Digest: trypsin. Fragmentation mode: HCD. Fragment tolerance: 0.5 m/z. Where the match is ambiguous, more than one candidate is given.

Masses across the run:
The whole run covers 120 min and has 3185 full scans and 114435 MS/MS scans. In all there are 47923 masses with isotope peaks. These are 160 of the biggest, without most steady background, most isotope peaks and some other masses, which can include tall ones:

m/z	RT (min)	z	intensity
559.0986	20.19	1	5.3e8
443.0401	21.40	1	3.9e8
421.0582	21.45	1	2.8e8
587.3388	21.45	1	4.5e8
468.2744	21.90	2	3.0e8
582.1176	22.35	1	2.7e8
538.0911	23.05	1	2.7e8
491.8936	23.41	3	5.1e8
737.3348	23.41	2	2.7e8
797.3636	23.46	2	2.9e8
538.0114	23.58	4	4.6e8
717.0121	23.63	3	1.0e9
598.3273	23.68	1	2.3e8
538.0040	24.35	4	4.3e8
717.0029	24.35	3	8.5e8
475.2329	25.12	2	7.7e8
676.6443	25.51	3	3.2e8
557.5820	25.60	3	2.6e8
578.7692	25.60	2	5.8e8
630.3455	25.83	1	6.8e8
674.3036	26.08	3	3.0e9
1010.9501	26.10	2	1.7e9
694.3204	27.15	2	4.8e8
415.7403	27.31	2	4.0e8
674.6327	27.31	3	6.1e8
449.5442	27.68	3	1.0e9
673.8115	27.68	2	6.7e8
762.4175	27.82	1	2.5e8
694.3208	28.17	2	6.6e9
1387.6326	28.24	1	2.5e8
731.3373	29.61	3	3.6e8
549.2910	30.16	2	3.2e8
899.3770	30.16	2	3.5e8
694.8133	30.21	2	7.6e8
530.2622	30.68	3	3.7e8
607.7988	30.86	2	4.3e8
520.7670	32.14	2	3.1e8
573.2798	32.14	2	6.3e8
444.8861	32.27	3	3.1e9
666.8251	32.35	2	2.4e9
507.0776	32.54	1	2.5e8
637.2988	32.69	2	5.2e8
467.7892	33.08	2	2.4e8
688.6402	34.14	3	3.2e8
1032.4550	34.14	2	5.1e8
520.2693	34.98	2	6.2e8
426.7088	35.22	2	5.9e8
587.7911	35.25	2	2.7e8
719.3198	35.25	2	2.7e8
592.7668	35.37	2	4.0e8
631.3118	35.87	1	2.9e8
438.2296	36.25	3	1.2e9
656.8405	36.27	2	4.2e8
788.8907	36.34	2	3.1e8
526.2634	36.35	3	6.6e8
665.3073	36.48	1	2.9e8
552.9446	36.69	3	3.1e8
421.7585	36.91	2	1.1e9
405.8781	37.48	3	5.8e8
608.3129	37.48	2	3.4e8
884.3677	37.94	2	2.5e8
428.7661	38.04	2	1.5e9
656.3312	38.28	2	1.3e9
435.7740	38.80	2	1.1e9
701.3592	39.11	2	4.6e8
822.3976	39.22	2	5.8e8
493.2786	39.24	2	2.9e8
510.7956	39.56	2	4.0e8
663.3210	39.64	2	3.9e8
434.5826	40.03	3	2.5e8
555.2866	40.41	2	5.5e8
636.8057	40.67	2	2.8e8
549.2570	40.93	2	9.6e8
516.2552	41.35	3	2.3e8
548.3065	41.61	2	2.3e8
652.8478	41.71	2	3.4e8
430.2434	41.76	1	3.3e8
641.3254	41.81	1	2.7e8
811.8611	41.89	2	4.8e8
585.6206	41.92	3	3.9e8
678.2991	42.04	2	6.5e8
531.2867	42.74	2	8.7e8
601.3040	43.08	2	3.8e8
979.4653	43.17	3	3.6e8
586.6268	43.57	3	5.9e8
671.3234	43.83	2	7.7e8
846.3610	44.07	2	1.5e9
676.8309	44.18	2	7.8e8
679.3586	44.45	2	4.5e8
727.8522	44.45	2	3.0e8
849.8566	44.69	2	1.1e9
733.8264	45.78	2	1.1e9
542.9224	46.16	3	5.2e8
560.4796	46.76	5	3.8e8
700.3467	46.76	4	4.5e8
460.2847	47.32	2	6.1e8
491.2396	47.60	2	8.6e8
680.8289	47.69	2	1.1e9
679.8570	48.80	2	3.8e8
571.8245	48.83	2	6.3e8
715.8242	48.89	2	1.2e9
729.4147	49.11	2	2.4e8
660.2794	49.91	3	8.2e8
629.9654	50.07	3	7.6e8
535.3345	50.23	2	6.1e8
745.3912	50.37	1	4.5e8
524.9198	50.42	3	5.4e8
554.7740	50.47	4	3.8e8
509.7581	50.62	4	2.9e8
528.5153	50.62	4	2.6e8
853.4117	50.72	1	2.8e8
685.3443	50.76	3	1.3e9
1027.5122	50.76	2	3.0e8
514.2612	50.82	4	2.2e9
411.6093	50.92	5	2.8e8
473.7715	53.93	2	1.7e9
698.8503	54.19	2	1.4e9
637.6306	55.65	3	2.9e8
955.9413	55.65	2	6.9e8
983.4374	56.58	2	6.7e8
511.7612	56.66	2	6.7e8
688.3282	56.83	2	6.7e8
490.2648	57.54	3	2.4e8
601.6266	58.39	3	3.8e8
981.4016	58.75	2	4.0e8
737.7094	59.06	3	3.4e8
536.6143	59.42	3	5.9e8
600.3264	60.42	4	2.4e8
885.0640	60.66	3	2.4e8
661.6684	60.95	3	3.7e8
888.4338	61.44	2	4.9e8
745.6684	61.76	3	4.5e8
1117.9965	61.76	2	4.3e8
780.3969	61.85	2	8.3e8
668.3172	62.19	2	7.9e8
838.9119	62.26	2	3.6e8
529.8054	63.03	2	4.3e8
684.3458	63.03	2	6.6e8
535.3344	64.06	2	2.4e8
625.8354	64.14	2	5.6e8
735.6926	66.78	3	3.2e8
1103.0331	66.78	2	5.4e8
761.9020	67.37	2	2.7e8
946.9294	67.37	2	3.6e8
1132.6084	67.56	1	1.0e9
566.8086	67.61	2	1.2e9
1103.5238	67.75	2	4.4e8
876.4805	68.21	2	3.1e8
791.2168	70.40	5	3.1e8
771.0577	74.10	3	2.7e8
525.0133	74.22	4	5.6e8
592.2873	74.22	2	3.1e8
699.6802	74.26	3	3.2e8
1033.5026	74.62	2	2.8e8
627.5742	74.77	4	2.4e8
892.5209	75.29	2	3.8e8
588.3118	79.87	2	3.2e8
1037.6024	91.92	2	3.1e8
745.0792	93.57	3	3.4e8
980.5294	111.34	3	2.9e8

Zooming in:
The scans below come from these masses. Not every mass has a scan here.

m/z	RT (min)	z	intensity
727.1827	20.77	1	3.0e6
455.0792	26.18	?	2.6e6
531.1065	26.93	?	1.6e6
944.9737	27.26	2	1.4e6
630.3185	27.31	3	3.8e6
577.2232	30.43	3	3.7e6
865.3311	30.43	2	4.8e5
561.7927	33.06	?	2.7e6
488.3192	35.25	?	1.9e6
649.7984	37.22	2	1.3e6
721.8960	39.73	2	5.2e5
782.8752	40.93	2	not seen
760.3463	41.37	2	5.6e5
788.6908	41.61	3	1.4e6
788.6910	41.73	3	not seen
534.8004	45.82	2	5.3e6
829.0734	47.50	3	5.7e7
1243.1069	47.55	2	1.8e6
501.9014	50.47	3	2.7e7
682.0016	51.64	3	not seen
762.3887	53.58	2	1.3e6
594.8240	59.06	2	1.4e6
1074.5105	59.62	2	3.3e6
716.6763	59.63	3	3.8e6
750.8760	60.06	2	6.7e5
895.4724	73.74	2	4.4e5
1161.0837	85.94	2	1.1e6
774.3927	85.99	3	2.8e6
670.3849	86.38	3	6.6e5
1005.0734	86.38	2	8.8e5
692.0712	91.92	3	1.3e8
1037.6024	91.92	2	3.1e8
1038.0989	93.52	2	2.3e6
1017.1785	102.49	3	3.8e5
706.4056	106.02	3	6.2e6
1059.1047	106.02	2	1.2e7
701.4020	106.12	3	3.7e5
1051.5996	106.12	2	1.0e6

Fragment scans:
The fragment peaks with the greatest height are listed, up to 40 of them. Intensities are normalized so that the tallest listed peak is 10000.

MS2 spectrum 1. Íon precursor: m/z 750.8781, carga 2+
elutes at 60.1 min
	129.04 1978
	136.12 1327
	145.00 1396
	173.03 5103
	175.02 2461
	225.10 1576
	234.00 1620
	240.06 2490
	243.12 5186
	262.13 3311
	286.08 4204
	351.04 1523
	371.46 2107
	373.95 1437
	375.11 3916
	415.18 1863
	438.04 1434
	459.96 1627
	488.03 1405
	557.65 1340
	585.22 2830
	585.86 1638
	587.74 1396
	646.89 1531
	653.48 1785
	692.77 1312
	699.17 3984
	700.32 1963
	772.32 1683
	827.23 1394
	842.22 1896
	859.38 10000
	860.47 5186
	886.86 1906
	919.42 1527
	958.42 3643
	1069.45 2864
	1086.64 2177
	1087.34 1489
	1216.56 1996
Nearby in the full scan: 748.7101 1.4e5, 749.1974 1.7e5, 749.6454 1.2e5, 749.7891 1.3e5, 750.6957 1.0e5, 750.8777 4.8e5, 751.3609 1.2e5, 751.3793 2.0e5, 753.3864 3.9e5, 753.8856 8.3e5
Sequences that fit:
#1 (carb)-ELEQVC(cam)NPIISR (fairly confident, 90%)
Annotated peaks: 145.00: a1, 173.03: b1, 175.02: y1, 262.13: y2, 286.08: b2, 375.11: y3, 415.18: b3, 488.03: y4, 585.22: y5, 699.17: y6, 700.32: y6 isotope, 859.38: y7, 860.47: y7 isotope, 958.42: y8, 1069.45: y9-NH3, 1086.64: y9

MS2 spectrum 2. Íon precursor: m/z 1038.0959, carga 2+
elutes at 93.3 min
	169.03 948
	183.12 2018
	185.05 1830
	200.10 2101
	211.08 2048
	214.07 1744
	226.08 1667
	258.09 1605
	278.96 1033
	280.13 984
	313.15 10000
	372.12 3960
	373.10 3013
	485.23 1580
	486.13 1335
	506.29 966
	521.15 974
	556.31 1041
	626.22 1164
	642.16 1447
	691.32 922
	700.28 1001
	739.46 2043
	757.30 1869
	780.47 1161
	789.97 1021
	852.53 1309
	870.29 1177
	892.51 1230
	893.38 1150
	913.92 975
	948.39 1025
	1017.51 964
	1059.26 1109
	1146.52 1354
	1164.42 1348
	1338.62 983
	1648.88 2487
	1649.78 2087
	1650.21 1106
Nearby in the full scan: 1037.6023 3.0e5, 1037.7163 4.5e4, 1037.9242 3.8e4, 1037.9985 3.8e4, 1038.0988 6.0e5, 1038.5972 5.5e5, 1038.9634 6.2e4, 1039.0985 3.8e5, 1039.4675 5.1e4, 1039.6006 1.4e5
Sequences that fit:
#1 IAQLPLTGSTSIIFFLPQ(deam)K (tentative, 55%)
Annotated peaks: 185.05: b2, 258.09: y2-H2O, 313.15: b3, 506.29: b5-NH3, 780.47: y6, 893.38: y7, 1338.62: y12, 1649.78: y15

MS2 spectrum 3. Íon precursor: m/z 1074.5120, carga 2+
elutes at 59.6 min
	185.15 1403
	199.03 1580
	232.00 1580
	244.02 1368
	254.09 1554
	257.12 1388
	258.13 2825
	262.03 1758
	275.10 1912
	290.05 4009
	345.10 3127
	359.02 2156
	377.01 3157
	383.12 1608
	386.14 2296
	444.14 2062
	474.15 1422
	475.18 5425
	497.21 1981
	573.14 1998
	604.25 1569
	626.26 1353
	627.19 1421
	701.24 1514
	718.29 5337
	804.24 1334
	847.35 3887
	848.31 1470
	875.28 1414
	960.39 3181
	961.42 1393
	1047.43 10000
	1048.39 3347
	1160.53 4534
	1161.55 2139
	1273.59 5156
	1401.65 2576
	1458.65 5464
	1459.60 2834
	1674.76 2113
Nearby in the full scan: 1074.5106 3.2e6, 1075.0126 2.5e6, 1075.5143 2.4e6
Sequences that fit:
#1 LAC(cam)ESEGGALLSLENEAEQK (confident, 99%)
Annotated peaks: 185.15: b2, 257.12: y2-H2O, 258.13: y2-NH3, 275.10: y2, 345.10: b3, 386.14: y3-H2O, 474.15: b4, 475.18: y4, 604.25: y5, 701.24: y6-NH3 or y13^2, 718.29: y6, 804.24: b8, 847.35: y7, 848.31: y7 isotope, 875.28: b9, 960.39: y8, 961.42: y8 isotope, 1047.43: y9, 1048.39: y9 isotope, 1160.53: y10, 1161.55: y10 isotope, 1273.59: y11, 1401.65: y13, 1458.65: y14, 1459.60: y14 isotope, 1674.76: y16

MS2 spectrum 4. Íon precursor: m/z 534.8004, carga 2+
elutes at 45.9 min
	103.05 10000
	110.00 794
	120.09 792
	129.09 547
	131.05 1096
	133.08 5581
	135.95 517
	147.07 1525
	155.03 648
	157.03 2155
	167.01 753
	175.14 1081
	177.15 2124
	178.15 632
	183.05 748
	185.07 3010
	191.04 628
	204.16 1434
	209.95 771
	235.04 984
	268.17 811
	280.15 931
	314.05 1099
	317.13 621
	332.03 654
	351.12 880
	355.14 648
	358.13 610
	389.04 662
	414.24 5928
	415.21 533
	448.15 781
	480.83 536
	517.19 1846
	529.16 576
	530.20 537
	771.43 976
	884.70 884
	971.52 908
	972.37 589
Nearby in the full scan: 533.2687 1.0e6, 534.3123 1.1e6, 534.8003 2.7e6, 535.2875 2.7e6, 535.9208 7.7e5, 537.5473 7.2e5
Sequences that fit:
#1 PSILEDPGIK (confident, 99%)
Annotated peaks: 129.09: y1-H2O, 147.07: y1, 157.03: a2, 167.01: b2-H2O, 185.07: b2, 280.15: b3-H2O, 317.13: y3, 414.24: y4, 415.21: y4 isotope, 529.16: y5, 771.43: y7, 971.52: y9, 972.37: y9 isotope

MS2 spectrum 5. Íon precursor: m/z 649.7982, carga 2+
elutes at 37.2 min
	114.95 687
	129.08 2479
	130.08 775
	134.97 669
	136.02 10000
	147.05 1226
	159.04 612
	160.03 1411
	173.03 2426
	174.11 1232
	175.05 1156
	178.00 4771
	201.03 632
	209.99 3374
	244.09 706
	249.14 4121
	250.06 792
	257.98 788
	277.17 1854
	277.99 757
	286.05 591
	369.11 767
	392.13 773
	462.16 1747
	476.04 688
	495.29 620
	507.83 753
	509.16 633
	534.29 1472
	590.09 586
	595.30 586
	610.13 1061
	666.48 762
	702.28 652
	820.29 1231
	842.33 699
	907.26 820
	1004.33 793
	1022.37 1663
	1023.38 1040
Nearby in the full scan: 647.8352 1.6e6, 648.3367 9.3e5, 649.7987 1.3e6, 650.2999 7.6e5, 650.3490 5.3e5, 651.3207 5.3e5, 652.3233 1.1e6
Sequences that fit:
#1 YLDSTEQWEK (confident, 99%)
Annotated peaks: 129.08: y1-H2O, 147.05: y1, 159.04: imm. W, 249.14: a2, 277.17: b2, 392.13: b3, 462.16: y3, 590.09: y4, 702.28: y5-NH3, 820.29: y6, 907.26: y7, 1004.33: y8-H2O, 1022.37: y8

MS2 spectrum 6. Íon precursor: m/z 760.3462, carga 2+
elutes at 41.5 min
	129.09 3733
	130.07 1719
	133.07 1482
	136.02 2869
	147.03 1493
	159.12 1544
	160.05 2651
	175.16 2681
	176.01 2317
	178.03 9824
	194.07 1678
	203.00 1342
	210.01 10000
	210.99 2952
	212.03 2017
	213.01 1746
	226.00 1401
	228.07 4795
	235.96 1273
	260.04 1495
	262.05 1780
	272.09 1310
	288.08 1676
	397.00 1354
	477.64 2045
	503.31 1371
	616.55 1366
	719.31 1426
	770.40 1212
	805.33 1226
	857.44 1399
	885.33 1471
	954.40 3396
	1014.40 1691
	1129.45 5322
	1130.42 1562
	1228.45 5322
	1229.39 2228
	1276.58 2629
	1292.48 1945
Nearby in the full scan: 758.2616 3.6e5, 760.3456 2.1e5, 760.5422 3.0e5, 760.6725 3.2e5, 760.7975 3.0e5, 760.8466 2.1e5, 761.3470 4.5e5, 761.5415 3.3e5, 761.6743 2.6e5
Sequences that fit:
#1 VQVDEDDFM(ox)HIR (fairly confident, 90%)
Annotated peaks: 175.16: y1, 210.01: b2-H2O, 228.07: b2, 288.08: y2, 719.31: y5, 1292.48: y10

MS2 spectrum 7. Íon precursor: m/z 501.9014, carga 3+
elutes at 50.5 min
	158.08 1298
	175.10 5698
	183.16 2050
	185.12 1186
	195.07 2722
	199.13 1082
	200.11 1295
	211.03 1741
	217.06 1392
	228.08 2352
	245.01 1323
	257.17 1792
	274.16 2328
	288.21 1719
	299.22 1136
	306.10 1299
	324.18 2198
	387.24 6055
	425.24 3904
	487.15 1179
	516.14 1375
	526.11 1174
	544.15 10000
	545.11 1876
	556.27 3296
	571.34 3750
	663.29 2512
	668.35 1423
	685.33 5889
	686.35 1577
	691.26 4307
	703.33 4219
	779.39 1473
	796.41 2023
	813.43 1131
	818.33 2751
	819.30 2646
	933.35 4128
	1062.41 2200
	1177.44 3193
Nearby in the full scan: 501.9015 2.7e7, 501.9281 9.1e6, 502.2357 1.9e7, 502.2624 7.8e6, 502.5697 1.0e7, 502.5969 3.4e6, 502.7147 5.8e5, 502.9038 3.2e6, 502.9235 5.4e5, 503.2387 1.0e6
Against scan 6, this peptide measures about 16.00 Da lighter. Recurring here: scan 6's b2, y1 and y2. Moved by the same mass: that scan's y5 to 703.33.
Sequences that fit:
#1 VQVDEDDFMHIR (confident, 99%)
Annotated peaks: 158.08: y1-NH3, 175.10: y1, 200.11: a2, 211.03: b2-NH3, 228.08: b2, 288.21: y2, 299.22: a3, 425.24: y3, 556.27: y4, 571.34: b5, 685.33: y5-H2O, 703.33: y5, 818.33: y6, 933.35: y7, 1062.41: y8, 1177.44: y9

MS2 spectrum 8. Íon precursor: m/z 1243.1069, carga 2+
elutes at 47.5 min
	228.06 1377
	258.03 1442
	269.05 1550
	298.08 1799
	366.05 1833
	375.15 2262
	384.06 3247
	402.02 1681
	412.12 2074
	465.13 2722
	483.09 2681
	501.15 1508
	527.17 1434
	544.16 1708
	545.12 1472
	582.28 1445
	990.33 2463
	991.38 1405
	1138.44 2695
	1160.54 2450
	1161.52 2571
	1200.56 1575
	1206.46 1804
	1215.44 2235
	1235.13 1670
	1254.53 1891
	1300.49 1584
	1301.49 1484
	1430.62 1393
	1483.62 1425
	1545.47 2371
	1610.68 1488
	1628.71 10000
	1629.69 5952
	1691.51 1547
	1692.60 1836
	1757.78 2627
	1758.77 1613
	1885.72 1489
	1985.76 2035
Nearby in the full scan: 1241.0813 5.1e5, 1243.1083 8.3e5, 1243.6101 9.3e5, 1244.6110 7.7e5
Sequences that fit:
#1 EGGASVVQEPELEGSRQELDVEK (fairly confident, 90%)
Annotated peaks: 258.03: y2-H2O, 298.08: b4-NH3, 375.15: y3, 384.06: b5-H2O, 402.02: b5, 483.09: b6-H2O, 501.15: b6, 582.28: b7-H2O, 1160.54: y10, 1610.68: y14-H2O, 1628.71: y14, 1629.69: y14 isotope, 1757.78: y15, 1758.77: y15 isotope, 1885.72: y16

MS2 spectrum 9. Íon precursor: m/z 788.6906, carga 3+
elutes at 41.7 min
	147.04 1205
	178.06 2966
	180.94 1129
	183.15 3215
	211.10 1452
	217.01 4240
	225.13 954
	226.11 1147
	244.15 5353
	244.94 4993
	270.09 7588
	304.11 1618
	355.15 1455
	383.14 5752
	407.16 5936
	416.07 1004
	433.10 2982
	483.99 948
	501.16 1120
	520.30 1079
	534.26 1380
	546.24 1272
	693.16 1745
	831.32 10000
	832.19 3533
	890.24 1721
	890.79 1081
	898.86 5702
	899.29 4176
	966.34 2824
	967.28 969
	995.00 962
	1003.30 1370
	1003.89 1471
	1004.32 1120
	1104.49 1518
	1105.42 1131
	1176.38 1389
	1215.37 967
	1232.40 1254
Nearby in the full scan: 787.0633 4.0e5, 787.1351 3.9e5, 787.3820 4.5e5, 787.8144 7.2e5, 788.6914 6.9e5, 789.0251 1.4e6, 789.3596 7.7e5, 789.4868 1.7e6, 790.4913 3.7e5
Sequences that fit:
#1 DELPLPESNHQTGDPAETEER (confident, 99%)
Annotated peaks: 217.01: a2, 304.11: y2, 416.07: y3-NH3 or y7^2, 433.10: y3, 534.26: y4, 831.32: y7, 832.19: y7 isotope, 898.86: y16^2, 966.34: b18^2, 995.00: y18-H2O^2, 1003.30: y9, 1003.89: y18^2, 1104.49: y10, 1105.42: y10 isotope, 1215.37: y11-NH3, 1232.40: y11

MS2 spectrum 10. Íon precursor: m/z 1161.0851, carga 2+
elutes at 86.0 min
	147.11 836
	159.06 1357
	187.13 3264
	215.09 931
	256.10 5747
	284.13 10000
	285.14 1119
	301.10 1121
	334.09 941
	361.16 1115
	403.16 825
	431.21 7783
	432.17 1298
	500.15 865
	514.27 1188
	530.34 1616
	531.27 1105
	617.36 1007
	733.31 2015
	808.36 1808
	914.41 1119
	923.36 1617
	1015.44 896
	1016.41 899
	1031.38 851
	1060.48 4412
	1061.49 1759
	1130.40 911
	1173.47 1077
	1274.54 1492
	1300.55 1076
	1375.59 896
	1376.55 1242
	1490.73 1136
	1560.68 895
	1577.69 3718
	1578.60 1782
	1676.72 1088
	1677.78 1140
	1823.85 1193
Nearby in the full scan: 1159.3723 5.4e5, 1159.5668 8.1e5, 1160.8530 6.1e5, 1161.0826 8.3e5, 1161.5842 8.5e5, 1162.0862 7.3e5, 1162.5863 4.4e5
Sequences that fit:
#1 TIPWFVSDTTIHDFNWTIK (confident, 99%)
Annotated peaks: 147.11: y1, 159.06: imm. W, 187.13: a2, 215.09: b2, 284.13: a3, 361.16: y3, 617.36: a5, 808.36: y6, 923.36: y7, 1031.38: b17^2, 1060.48: y8, 1061.49: y8 isotope, 1130.40: b10-H2O, 1173.47: y9, 1274.54: y10, 1375.59: y11, 1490.73: y12, 1560.68: y13-NH3, 1577.69: y13, 1578.60: y13 isotope, 1676.72: y14, 1677.78: y14 isotope, 1823.85: y15

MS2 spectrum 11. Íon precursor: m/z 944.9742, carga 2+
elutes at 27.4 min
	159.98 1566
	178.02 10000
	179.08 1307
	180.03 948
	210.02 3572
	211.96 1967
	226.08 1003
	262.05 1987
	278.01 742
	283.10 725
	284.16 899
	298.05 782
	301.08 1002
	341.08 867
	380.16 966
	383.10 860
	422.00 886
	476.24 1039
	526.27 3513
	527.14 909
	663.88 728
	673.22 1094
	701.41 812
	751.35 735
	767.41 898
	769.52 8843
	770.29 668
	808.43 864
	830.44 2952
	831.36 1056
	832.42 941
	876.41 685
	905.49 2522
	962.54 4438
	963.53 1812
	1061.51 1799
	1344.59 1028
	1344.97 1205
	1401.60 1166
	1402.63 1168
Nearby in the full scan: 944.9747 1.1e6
Sequences that fit:
#1 GATEEGPGEVGPGPKPGAGPK (confident, 99%)
Annotated peaks: 211.96: b3-H2O, 226.08: y2-H2O, 283.10: y3-H2O, 284.16: y3-NH3, 301.08: y3, 341.08: b4-H2O, 526.27: y6, 663.88: y15-H2O^2, 673.22: y15^2 or b15-H2O^2, 701.41: y16^2, 751.35: y8, 808.43: y9, 830.44: y18^2, 905.49: y10, 962.54: y11, 963.53: y11 isotope, 1061.51: y12, 1344.59: y15, 1401.60: y16, 1402.63: y16 isotope

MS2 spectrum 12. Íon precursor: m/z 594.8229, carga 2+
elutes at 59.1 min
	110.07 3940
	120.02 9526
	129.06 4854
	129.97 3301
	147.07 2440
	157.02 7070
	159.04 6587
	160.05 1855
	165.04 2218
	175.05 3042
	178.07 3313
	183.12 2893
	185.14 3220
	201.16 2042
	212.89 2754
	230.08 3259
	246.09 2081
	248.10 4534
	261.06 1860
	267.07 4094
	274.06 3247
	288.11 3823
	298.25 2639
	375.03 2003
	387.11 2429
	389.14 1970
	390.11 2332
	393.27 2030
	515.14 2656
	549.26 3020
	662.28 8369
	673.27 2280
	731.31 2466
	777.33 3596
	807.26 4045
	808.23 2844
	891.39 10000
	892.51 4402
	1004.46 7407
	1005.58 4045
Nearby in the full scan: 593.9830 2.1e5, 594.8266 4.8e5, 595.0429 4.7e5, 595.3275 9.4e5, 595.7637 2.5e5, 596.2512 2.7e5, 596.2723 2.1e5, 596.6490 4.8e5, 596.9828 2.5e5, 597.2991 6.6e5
Sequences that fit:
#1 SPLNDFQVLR (confident, 99%)
Annotated peaks: 120.02: imm. F, 157.02: a2, 175.05: y1, 185.14: b2, 288.11: y2, 298.25: b3, 387.11: y3, 389.14: y6^2, 515.14: y4, 662.28: y5, 777.33: y6, 891.39: y7, 892.51: y7 isotope, 1004.46: y8, 1005.58: y8 isotope

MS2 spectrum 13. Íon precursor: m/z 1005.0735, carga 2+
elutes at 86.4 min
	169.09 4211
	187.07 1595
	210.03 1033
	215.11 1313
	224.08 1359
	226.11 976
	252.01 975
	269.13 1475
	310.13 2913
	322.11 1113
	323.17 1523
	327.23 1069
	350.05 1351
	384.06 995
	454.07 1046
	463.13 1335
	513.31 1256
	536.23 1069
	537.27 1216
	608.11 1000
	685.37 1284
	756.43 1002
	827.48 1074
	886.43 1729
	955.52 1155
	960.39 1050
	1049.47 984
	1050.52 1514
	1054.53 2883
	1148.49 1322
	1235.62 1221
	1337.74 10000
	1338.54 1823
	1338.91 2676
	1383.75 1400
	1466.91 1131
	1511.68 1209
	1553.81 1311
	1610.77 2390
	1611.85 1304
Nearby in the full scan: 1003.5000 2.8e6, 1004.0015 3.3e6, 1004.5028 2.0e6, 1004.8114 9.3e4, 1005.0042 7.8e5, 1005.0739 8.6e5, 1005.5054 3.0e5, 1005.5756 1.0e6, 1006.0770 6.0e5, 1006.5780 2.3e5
Sequences that fit:
#1 ITLAGSEPSVVQAALGQLVR (confident, 99%)
Annotated peaks: 187.07: a2, 215.11: b2, 310.13: b3-H2O, 685.37: y6, 756.43: y7, 827.48: y8, 955.52: y9, 1054.53: b11 or y10, 1235.62: b13-H2O, 1337.74: y13, 1466.91: y14, 1553.81: y15, 1610.77: y16, 1611.85: y16 isotope

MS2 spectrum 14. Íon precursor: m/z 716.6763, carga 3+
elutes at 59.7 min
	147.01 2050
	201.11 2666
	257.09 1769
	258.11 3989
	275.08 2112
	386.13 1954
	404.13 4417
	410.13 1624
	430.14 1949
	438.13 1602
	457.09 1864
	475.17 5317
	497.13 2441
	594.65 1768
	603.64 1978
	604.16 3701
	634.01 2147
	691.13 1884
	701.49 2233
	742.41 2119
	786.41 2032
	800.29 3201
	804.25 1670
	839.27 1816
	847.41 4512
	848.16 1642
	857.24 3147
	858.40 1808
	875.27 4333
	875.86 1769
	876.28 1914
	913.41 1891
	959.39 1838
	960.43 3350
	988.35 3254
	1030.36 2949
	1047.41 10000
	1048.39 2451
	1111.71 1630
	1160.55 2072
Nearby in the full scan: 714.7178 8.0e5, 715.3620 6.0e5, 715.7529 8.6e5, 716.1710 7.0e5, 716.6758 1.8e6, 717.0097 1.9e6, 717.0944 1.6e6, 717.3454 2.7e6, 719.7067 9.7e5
Same neutral mass as scan 3, in a different charge state and at about the same time. Shared peaks include that scan's b9, y2, y4, y5, y7, y8, y9 and y10.
Sequences that fit:
#1 LAC(cam)ESEGGALLSLENEAEQK (confident, 99%)
Annotated peaks: 147.01: y1, 257.09: y2-H2O, 258.11: y2-NH3, 275.08: y2, 386.13: y3-H2O, 404.13: y3, 438.13: b9^2, 457.09: y4-H2O or b4-NH3, 475.17: y4, 594.65: b12^2, 604.16: y5, 701.49: y13^2, 804.25: b8, 847.41: y7, 857.24: b9-H2O, 858.40: b9-H2O isotope, 875.27: b9, 960.43: y8, 988.35: b10, 1030.36: y9-NH3, 1047.41: y9, 1048.39: y9 isotope, 1160.55: y10

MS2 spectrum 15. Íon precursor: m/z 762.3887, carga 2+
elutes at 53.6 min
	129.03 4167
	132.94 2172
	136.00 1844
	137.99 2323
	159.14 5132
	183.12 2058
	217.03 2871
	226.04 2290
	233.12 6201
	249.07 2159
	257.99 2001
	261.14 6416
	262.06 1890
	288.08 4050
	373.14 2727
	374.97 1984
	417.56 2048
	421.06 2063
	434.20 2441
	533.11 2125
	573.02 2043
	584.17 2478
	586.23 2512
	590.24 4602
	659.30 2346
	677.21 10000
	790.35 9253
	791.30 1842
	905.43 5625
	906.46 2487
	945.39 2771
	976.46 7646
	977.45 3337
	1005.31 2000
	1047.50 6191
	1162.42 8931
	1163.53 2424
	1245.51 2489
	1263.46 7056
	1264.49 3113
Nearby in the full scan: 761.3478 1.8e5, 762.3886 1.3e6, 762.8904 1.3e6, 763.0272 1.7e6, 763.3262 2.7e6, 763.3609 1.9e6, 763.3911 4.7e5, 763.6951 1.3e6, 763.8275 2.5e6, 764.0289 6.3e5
Sequences that fit:
#1 IFTDAADLSGVTGTR (confident, 99%)
Annotated peaks: 233.12: a2, 261.14: b2, 434.20: y4, 533.11: y5, 590.24: y6, 659.30: y7-H2O, 677.21: y7, 790.35: y8, 791.30: y8 isotope, 905.43: y9, 906.46: y9 isotope, 976.46: y10, 977.45: y10 isotope, 1047.50: y11, 1162.42: y12, 1163.53: y12 isotope, 1245.51: y13-H2O, 1263.46: y13, 1264.49: y13 isotope

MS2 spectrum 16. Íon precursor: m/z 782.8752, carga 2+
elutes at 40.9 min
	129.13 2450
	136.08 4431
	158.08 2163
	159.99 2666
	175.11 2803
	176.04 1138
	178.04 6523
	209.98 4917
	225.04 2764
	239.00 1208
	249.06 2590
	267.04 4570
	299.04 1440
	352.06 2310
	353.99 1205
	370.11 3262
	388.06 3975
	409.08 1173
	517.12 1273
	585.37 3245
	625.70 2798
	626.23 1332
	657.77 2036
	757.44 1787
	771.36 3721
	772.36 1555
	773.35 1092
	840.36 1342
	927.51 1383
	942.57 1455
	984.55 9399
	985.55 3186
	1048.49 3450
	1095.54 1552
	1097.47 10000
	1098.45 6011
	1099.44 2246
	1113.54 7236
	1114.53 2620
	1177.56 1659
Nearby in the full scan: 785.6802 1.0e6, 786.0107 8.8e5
Sequences that fit:
#1 YSHEGSM(ox)GDIALLR (fairly confident, 90%)
Annotated peaks: 158.08: y1-NH3, 175.11: y1, 370.11: b3-H2O, 388.06: b3, 517.12: b4, 585.37: y5, 657.77: y12^2, 757.44: y7, 1048.49: y10, 1177.56: y11

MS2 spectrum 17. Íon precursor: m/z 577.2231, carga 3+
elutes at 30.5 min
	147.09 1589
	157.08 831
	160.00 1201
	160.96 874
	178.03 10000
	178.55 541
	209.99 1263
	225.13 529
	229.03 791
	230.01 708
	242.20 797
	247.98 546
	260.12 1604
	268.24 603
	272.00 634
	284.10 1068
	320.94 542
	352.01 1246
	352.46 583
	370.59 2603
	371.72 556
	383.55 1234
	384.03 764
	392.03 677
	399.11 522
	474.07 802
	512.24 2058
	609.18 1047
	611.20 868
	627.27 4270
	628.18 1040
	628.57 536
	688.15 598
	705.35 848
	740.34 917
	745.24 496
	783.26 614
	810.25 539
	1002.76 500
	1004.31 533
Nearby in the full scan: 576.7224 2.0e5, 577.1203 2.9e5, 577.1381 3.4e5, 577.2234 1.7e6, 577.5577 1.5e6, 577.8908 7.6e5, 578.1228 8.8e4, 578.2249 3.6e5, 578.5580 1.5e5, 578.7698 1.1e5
Sequences that fit:
#1 C(cam)C(cam)STGC(cam)GHAC(cam)FGDIK (confident, 99%)
Annotated peaks: 147.09: y1, 242.20: y2-H2O, 260.12: y2, 320.94: b2, 370.59: y6^2, 392.03: b7^2, 474.07: y8^2, 611.20: y11^2, 705.35: y13^2, 783.26: b7, 810.25: y7, 1004.31: y9

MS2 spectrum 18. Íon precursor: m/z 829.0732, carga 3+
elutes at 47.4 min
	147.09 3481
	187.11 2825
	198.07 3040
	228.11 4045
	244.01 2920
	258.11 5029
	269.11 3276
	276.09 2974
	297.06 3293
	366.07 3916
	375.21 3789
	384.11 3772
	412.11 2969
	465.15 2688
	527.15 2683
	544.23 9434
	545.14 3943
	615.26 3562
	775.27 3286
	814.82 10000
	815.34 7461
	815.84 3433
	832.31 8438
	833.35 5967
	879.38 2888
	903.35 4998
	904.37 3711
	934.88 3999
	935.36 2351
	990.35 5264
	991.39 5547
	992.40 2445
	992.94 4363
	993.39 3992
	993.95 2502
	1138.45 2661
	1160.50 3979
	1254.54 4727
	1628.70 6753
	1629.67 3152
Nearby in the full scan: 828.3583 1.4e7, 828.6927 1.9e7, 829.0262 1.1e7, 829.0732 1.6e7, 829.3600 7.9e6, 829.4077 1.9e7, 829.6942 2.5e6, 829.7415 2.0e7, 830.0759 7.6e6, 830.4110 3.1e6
Same neutral mass as scan 8, in a different charge state and at about the same time. Shared peaks include scan 8's y3, y10 and y14.
Sequences that fit:
#1 EGGASVVQEPELEGSRQELDVEK (fairly confident, 90%)
Annotated peaks: 147.09: y1, 187.11: b2, 244.01: b3, 276.09: y2, 297.06: b4-H2O, 375.21: y3, 384.11: b5-H2O, 814.82: y14^2, 879.38: y15^2, 935.36: y16-NH3^2, 992.94: y17^2, 1160.50: y10, 1628.70: y14, 1629.67: y14 isotope

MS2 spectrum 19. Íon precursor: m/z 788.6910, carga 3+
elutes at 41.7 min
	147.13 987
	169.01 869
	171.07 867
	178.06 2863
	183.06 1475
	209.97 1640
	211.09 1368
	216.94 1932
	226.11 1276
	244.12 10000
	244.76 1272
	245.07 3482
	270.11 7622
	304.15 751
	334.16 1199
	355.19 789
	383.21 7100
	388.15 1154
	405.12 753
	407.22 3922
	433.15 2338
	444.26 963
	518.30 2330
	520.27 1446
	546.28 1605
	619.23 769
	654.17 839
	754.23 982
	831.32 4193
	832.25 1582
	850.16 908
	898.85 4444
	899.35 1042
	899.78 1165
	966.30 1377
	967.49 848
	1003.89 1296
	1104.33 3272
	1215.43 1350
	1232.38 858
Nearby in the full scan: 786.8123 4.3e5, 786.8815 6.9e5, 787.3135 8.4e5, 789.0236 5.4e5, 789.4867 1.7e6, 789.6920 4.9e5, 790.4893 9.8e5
Same precursor as scan 9 and at about the same time. The peaks in common include scan 9's b18^2, y2, y3, y7, y10, y11, y16^2 and y18^2.
Sequences that fit:
#1 DELPLPESNHQTGDPAETEER (fairly confident, 90%)
Annotated peaks: 216.94: a2 or y3^2, 304.15: y2, 433.15: y3, 831.32: y7, 832.25: y7 isotope, 850.16: y15^2, 898.85: y16^2, 966.30: b18^2, 1003.89: y18^2, 1104.33: y10, 1215.43: y11-NH3, 1232.38: y11

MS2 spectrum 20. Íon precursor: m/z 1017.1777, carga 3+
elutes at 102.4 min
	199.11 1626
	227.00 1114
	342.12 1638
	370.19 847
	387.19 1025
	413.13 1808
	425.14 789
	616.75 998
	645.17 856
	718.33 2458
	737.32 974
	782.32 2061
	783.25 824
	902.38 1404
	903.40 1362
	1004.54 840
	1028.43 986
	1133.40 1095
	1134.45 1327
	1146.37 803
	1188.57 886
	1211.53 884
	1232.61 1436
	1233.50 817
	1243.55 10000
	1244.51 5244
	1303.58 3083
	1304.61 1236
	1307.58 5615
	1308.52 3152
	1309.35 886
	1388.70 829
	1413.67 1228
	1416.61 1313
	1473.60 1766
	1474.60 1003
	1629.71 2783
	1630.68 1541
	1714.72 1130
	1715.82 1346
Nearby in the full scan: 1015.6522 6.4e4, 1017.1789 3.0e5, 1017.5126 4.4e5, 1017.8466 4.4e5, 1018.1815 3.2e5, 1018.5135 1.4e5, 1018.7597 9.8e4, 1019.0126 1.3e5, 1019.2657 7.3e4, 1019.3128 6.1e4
Sequences that fit:
#1 ESLLEEFREVALGVGIPEDAIFTM(ox)PDR (fairly confident, 90%)
Annotated peaks: 199.11: b2-H2O, 370.19: y3-NH3, 387.19: y3, 425.14: b4-H2O, 616.75: b10^2, 737.32: b13^2, 782.32: y6, 783.25: y6 isotope, 1004.54: b8, 1133.40: b9, 1134.45: b21^2, 1232.61: b10, 1233.50: b10 isotope, 1303.58: b11, 1304.61: b11 isotope, 1307.58: y11, 1308.52: y11 isotope, 1388.70: a12, 1416.61: b12, 1473.60: b13, 1474.60: b13 isotope, 1629.71: b15, 1630.68: b15 isotope

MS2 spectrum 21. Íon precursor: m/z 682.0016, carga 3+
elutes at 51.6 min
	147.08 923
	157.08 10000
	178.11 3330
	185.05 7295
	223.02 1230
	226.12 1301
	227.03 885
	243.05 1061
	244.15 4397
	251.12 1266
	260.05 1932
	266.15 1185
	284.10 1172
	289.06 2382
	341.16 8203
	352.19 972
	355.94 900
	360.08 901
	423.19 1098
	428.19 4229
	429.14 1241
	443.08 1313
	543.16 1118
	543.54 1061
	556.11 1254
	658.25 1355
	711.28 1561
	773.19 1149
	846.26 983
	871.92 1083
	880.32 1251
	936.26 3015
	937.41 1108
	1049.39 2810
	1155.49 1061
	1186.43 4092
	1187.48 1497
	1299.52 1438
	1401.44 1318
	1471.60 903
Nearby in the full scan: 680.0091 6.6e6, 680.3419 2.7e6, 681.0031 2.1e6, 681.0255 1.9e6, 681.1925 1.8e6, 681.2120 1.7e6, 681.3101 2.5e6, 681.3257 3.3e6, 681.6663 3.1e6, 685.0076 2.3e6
Sequences that fit:
#1 ALVC(cam)QATLHIYDDDSPPK selected as M+1 (confident, 99%)
Annotated peaks: 147.08: y1, 157.08: a2, 185.05: b2, 226.12: y2-H2O, 244.15: y2, 266.15: b3-H2O, 284.10: b3, 341.16: y3, 428.19: y4, 429.14: y4 isotope, 543.16: y5, 658.25: y6, 773.19: y7, 880.32: y15^2, 936.26: y8, 937.41: y8 isotope, 1049.39: y9, 1186.43: y10, 1187.48: y10 isotope, 1299.52: y11, 1471.60: y13

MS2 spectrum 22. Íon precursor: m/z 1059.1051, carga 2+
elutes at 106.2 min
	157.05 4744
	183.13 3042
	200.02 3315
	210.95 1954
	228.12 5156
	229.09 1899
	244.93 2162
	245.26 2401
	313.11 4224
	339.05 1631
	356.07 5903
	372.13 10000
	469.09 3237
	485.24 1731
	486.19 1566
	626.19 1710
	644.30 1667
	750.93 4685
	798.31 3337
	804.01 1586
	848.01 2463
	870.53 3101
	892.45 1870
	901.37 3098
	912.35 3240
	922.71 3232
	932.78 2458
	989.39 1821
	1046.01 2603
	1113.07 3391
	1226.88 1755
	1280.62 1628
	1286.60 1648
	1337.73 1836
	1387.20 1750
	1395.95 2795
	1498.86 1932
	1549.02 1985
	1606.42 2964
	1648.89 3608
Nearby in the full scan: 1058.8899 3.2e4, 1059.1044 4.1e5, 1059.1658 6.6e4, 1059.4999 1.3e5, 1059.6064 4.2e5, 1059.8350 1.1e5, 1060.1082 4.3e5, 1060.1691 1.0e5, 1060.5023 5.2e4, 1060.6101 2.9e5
Sequences that fit:
#1 (carb)-IAQLPLTGSTSIIFFLPQK (fairly confident, 90%)
Annotated peaks: 157.05: b1, 200.02: a2, 228.12: b2, 339.05: b3-NH3, 356.07: b3, 372.13: y3, 469.09: b4, 485.24: y4, 892.45: y7, 1280.62: y11, 1337.73: y12, 1648.89: y15

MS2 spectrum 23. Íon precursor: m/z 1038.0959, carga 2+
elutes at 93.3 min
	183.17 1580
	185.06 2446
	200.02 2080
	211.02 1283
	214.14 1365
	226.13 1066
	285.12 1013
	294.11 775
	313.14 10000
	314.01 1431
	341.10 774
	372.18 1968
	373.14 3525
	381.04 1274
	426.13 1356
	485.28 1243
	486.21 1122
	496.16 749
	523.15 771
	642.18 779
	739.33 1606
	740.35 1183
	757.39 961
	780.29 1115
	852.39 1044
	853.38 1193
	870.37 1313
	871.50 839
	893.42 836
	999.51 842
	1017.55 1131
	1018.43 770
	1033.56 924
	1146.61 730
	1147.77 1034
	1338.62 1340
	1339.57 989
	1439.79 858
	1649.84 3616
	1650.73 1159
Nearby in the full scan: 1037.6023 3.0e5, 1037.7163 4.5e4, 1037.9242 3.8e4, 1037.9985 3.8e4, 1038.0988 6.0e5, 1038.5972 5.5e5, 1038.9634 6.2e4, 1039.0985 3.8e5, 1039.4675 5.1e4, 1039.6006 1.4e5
Sequences that fit:
#1 IAQLPLTGSTSIIFFLPQ(deam)K (fairly confident, 90%)
Annotated peaks: 185.06: b2, 285.12: a3, 313.14: b3, 373.14: y3, 426.13: b4, 486.21: y4, 523.15: b5, 780.29: y6, 893.42: y7, 1338.62: y12, 1339.57: y12 isotope, 1439.79: y13, 1649.84: y15, 1650.73: y15 isotope

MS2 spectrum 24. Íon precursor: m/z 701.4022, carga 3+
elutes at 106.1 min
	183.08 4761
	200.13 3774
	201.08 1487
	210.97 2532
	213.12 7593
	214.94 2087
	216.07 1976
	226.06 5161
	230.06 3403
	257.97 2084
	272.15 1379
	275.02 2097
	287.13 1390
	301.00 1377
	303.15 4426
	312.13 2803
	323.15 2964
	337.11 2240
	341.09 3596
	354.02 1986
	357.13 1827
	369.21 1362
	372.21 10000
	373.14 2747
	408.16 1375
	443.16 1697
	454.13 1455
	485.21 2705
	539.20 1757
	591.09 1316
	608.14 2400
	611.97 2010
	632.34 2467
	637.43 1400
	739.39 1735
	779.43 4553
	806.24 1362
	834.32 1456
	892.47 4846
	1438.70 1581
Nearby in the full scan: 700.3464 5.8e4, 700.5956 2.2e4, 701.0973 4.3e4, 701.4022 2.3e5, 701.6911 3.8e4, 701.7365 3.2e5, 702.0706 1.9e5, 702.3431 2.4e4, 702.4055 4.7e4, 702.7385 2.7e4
Against scan 22, the neutral mass is about 15.01 Da lighter. The peaks in common include scan 22's y3, y4 and y7. Moved by the same mass: scan 22's b2 to 213.12, b3 to 341.09, b4 to 454.13.
Sequences that fit:
#1 (fo)-IAQLPLTGSTSIIFFLPQK (fairly confident, 85%)
Annotated peaks: 213.12: b2, 275.02: y2, 323.15: b3-H2O, 341.09: b3, 372.21: y3, 373.14: y3 isotope, 454.13: b4, 485.21: y4, 632.34: y5, 779.43: y6, 892.47: y7, 1438.70: y13

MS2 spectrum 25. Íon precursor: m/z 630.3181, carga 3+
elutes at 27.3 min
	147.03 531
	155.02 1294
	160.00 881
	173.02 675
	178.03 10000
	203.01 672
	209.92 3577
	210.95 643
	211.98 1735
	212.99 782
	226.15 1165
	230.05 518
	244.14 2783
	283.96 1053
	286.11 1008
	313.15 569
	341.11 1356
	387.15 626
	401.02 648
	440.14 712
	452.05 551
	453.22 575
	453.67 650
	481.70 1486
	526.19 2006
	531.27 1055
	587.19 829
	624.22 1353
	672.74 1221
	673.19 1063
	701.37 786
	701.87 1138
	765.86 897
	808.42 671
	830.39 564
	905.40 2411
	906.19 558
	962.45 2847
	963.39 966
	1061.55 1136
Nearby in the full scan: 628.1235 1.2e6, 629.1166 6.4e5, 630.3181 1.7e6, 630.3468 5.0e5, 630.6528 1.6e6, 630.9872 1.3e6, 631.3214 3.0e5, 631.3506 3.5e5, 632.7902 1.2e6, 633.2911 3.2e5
Same neutral mass as scan 11, at another charge and at about the same time. Recurring here: scan 11's y6, y9, y10, y11, y12, y16^2 and y18^2.
Sequences that fit:
#1 GATEEGPGEVGPGPKPGAGPK (confident, 99%)
Annotated peaks: 147.03: y1, 211.98: b3-H2O, 226.15: y2-H2O, 230.05: b3, 244.14: y2, 341.11: b4-H2O, 453.67: y10^2, 481.70: y11^2, 526.19: y6, 531.27: y12^2, 624.22: y14^2 or b7-H2O, 672.74: y15^2, 701.87: y16^2, 765.86: y17^2, 808.42: y9, 830.39: y18^2, 905.40: y10, 962.45: y11, 963.39: y11 isotope, 1061.55: y12

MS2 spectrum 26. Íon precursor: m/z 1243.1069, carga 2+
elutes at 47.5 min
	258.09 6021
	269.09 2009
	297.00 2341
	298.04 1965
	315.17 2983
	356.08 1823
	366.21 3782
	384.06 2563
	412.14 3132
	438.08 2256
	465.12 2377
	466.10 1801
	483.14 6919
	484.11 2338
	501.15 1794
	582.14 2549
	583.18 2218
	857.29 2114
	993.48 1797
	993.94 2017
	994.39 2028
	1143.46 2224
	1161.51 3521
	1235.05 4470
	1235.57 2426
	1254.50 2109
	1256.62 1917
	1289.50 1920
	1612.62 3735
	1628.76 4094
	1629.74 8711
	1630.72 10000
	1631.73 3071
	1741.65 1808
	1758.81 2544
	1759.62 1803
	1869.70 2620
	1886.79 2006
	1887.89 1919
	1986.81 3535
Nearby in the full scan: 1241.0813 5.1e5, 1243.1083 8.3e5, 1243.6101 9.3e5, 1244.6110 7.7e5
Sequences that fit:
#1 EGGASVVQEPELEGSRQELDVEK (tentative, 60%)
Annotated peaks: 258.09: y2-H2O, 297.00: b4-H2O, 315.17: b4, 384.06: b5-H2O, 483.14: b6-H2O, 484.11: b6-H2O isotope, 501.15: b6, 582.14: b7-H2O, 857.29: b9, 993.48: y17^2, 1143.46: y10-NH3, 1235.05: prec-NH3^2, 1289.50: y11, 1628.76: y14

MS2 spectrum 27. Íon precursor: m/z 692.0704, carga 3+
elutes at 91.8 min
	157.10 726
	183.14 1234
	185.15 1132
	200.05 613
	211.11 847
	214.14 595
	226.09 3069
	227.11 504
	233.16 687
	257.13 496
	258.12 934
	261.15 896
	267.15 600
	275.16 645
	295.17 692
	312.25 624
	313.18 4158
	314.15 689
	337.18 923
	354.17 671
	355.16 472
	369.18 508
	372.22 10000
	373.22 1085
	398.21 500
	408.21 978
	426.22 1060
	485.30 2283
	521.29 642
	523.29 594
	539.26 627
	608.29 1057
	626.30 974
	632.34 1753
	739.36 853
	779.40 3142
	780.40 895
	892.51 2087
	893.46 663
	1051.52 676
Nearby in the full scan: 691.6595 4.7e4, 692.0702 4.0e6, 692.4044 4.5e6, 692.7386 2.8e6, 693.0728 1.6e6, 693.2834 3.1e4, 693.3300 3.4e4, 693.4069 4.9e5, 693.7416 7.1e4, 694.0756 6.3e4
Relative to scan 23, the neutral mass is about 0.99 Da lighter. Shared peaks include that scan's b2, b3, b4 and b5.
Sequences that fit:
#1 IAQLPLTGSTSIIFFLPQK (confident, 99%)
Annotated peaks: 157.10: a2, 185.15: b2, 257.13: y2-H2O, 258.12: y2-NH3, 275.16: y2, 295.17: b3-H2O, 313.18: b3, 354.17: y3-H2O, 369.18: b7^2, 372.22: y3, 373.22: y3 isotope, 408.21: b4-H2O, 426.22: b4, 485.30: y4, 523.29: b5, 632.34: y5, 779.40: y6, 780.40: y6 isotope, 892.51: y7, 893.46: y7 isotope, 1051.52: b11-H2O

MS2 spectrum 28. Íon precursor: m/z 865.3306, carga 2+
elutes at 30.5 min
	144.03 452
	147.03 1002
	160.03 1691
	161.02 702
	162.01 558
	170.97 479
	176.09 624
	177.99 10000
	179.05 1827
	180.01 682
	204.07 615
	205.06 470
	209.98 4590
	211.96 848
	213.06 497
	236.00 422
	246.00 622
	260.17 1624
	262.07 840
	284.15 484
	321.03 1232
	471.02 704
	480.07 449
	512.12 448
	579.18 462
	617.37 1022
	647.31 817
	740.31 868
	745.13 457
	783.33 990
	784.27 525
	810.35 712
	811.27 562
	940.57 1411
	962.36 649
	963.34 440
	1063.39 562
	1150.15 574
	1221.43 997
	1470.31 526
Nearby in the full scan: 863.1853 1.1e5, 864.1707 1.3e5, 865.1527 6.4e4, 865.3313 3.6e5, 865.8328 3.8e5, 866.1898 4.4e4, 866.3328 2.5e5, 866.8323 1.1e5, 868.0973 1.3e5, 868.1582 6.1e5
Same neutral mass as scan 17, at another charge and at about the same time. Recurring here: scan 17's b2, y1, y2 and y7.
Sequences that fit:
#1 C(cam)C(cam)STGC(cam)GHAC(cam)FGDIK (fairly confident, 90%)
Annotated peaks: 147.03: y1, 260.17: y2, 321.03: b2, 579.18: y5, 783.33: b7 or b14-H2O^2, 810.35: y7, 1221.43: y11, 1470.31: b13

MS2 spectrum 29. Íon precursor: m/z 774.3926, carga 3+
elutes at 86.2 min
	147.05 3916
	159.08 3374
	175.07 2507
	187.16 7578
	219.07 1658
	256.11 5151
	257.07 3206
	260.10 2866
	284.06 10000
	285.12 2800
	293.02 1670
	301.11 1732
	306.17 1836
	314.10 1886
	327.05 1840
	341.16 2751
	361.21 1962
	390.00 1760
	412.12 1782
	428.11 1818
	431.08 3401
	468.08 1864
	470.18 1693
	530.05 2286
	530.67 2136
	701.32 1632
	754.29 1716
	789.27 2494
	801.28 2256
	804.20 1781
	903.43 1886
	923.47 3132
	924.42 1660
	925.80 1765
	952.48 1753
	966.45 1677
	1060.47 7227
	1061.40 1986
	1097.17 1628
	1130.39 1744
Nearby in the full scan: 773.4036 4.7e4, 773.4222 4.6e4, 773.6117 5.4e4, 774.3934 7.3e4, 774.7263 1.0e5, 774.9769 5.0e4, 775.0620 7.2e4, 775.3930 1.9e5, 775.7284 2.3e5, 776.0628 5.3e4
Same neutral mass as scan 10, in a different charge state and at about the same time. The peaks in common include scan 10's y1, y3, y7 and y8.
Sequences that fit:
#1 TIPWFVSDTTIHDFNWTIK (fairly confident, 90%)
Annotated peaks: 147.05: y1, 159.08: imm. W, 187.16: a2, 260.10: y2, 284.06: a3, 361.21: y3, 470.18: a4, 530.67: y8^2, 789.27: y13^2, 903.43: y15-H2O^2, 923.47: y7, 924.42: y7 isotope, 1060.47: y8, 1061.40: y8 isotope

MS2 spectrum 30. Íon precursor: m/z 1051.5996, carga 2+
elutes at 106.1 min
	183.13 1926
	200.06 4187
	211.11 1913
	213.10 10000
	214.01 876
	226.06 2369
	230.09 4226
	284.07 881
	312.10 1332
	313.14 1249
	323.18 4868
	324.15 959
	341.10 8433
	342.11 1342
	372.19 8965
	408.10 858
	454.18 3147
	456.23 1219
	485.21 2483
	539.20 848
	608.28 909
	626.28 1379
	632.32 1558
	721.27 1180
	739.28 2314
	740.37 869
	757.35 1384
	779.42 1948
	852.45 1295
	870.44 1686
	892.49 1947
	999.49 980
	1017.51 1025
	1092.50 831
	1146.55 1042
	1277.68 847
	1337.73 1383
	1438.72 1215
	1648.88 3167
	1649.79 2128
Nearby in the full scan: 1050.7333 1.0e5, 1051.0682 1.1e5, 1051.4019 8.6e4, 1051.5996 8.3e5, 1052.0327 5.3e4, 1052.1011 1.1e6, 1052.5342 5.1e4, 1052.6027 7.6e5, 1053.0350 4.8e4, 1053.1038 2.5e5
The same neutral mass as scan 24, in a different charge state and at about the same time. The peaks in common include that scan's b3, b4, y3, y4, y5, y6, y7 and y13.
Sequences that fit:
#1 (fo)-IAQLPLTGSTSIIFFLPQK (leaning, 80%)
Annotated peaks: 213.10: b2, 323.18: b3-H2O, 341.10: b3, 372.19: y3, 454.18: b4, 485.21: y4, 632.32: y5, 779.42: y6, 892.49: y7, 1092.50: y9, 1337.73: y12, 1438.72: y13, 1648.88: y15, 1649.79: y15 isotope

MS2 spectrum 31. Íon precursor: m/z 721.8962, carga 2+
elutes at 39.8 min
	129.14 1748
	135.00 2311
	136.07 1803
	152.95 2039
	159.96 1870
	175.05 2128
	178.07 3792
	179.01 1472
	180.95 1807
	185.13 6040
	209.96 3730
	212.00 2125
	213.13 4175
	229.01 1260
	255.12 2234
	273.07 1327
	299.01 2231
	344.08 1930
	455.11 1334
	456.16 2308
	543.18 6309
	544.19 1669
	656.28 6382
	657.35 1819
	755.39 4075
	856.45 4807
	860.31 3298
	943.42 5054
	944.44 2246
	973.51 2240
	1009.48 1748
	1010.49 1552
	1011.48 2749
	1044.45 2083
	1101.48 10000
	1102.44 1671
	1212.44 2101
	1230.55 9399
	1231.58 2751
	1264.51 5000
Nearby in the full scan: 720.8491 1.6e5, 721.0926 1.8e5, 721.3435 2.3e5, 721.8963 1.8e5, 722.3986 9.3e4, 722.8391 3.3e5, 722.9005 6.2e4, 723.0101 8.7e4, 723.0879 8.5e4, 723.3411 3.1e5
Sequences that fit:
#1 LVEGTSTVISPSPR (confident, 99%)
Annotated peaks: 175.05: y1, 185.13: a2, 213.13: b2, 255.12: y2-NH3, 456.16: y4, 543.18: y5, 544.19: y5 isotope, 656.28: y6, 657.35: y6 isotope, 755.39: y7, 856.45: y8, 943.42: y9, 944.44: y9 isotope, 1044.45: y10, 1101.48: y11, 1102.44: y11 isotope, 1212.44: y12-H2O, 1230.55: y12, 1231.58: y12 isotope

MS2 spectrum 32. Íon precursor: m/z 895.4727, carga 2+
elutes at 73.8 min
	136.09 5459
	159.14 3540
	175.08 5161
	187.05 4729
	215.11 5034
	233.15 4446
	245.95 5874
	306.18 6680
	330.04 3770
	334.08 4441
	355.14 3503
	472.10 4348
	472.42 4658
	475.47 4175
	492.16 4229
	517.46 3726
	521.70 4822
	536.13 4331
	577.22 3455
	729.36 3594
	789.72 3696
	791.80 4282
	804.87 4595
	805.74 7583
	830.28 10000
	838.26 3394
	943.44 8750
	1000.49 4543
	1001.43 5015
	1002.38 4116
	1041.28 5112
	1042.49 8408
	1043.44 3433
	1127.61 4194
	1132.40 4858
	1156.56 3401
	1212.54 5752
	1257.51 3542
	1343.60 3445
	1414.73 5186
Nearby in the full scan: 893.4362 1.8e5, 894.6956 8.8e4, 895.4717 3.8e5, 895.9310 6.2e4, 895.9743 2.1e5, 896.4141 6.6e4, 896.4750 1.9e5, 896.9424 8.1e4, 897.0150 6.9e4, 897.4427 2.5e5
Sequences that fit:
#1 (carb)-MLDVRGDIVLTSVDTL (doubtful, 35%)
Annotated peaks: 175.08: b1, 233.15: y2, 521.70: b9^2, 830.28: b7, 943.44: b8, 1042.49: b9, 1043.44: b9 isotope, 1132.40: y11, 1343.60: b12

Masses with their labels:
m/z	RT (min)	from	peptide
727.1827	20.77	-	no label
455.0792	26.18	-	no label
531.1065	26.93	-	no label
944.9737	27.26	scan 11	GATEEGPGEVGPGPKPGAGPK
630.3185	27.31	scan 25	GATEEGPGEVGPGPKPGAGPK
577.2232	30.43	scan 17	C(cam)C(cam)STGC(cam)GHAC(cam)FGDIK
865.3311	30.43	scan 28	C(cam)C(cam)STGC(cam)GHAC(cam)FGDIK
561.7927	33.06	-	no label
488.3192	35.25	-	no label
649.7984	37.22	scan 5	YLDSTEQWEK
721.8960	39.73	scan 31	LVEGTSTVISPSPR
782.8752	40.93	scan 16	YSHEGSM(ox)GDIALLR
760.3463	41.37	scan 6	VQVDEDDFM(ox)HIR
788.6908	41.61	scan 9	DELPLPESNHQTGDPAETEER
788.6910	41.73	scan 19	DELPLPESNHQTGDPAETEER
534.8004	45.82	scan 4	PSILEDPGIK
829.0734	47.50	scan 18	EGGASVVQEPELEGSRQELDVEK
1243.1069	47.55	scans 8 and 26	EGGASVVQEPELEGSRQELDVEK
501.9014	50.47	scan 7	VQVDEDDFMHIR
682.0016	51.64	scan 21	ALVC(cam)QATLHIYDDDSPPK selected as M+1
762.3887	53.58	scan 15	IFTDAADLSGVTGTR
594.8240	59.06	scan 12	SPLNDFQVLR
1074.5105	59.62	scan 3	LAC(cam)ESEGGALLSLENEAEQK
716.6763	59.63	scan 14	LAC(cam)ESEGGALLSLENEAEQK
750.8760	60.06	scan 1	(carb)-ELEQVC(cam)NPIISR
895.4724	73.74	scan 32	(carb)-MLDVRGDIVLTSVDTL (only a guess)
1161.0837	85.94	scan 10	TIPWFVSDTTIHDFNWTIK
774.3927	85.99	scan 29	TIPWFVSDTTIHDFNWTIK
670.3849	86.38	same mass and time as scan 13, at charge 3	ITLAGSEPSVVQAALGQLVR
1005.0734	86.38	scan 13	ITLAGSEPSVVQAALGQLVR
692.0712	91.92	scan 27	IAQLPLTGSTSIIFFLPQK
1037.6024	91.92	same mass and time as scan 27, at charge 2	IAQLPLTGSTSIIFFLPQK
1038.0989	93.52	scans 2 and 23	IAQLPLTGSTSIIFFLPQ(deam)K
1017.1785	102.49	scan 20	ESLLEEFREVALGVGIPEDAIFTM(ox)PDR
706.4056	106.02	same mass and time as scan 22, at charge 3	(carb)-IAQLPLTGSTSIIFFLPQK
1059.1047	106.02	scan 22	(carb)-IAQLPLTGSTSIIFFLPQK
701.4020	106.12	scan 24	(fo)-IAQLPLTGSTSIIFFLPQK
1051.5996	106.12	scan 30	(fo)-IAQLPLTGSTSIIFFLPQK (uncertain)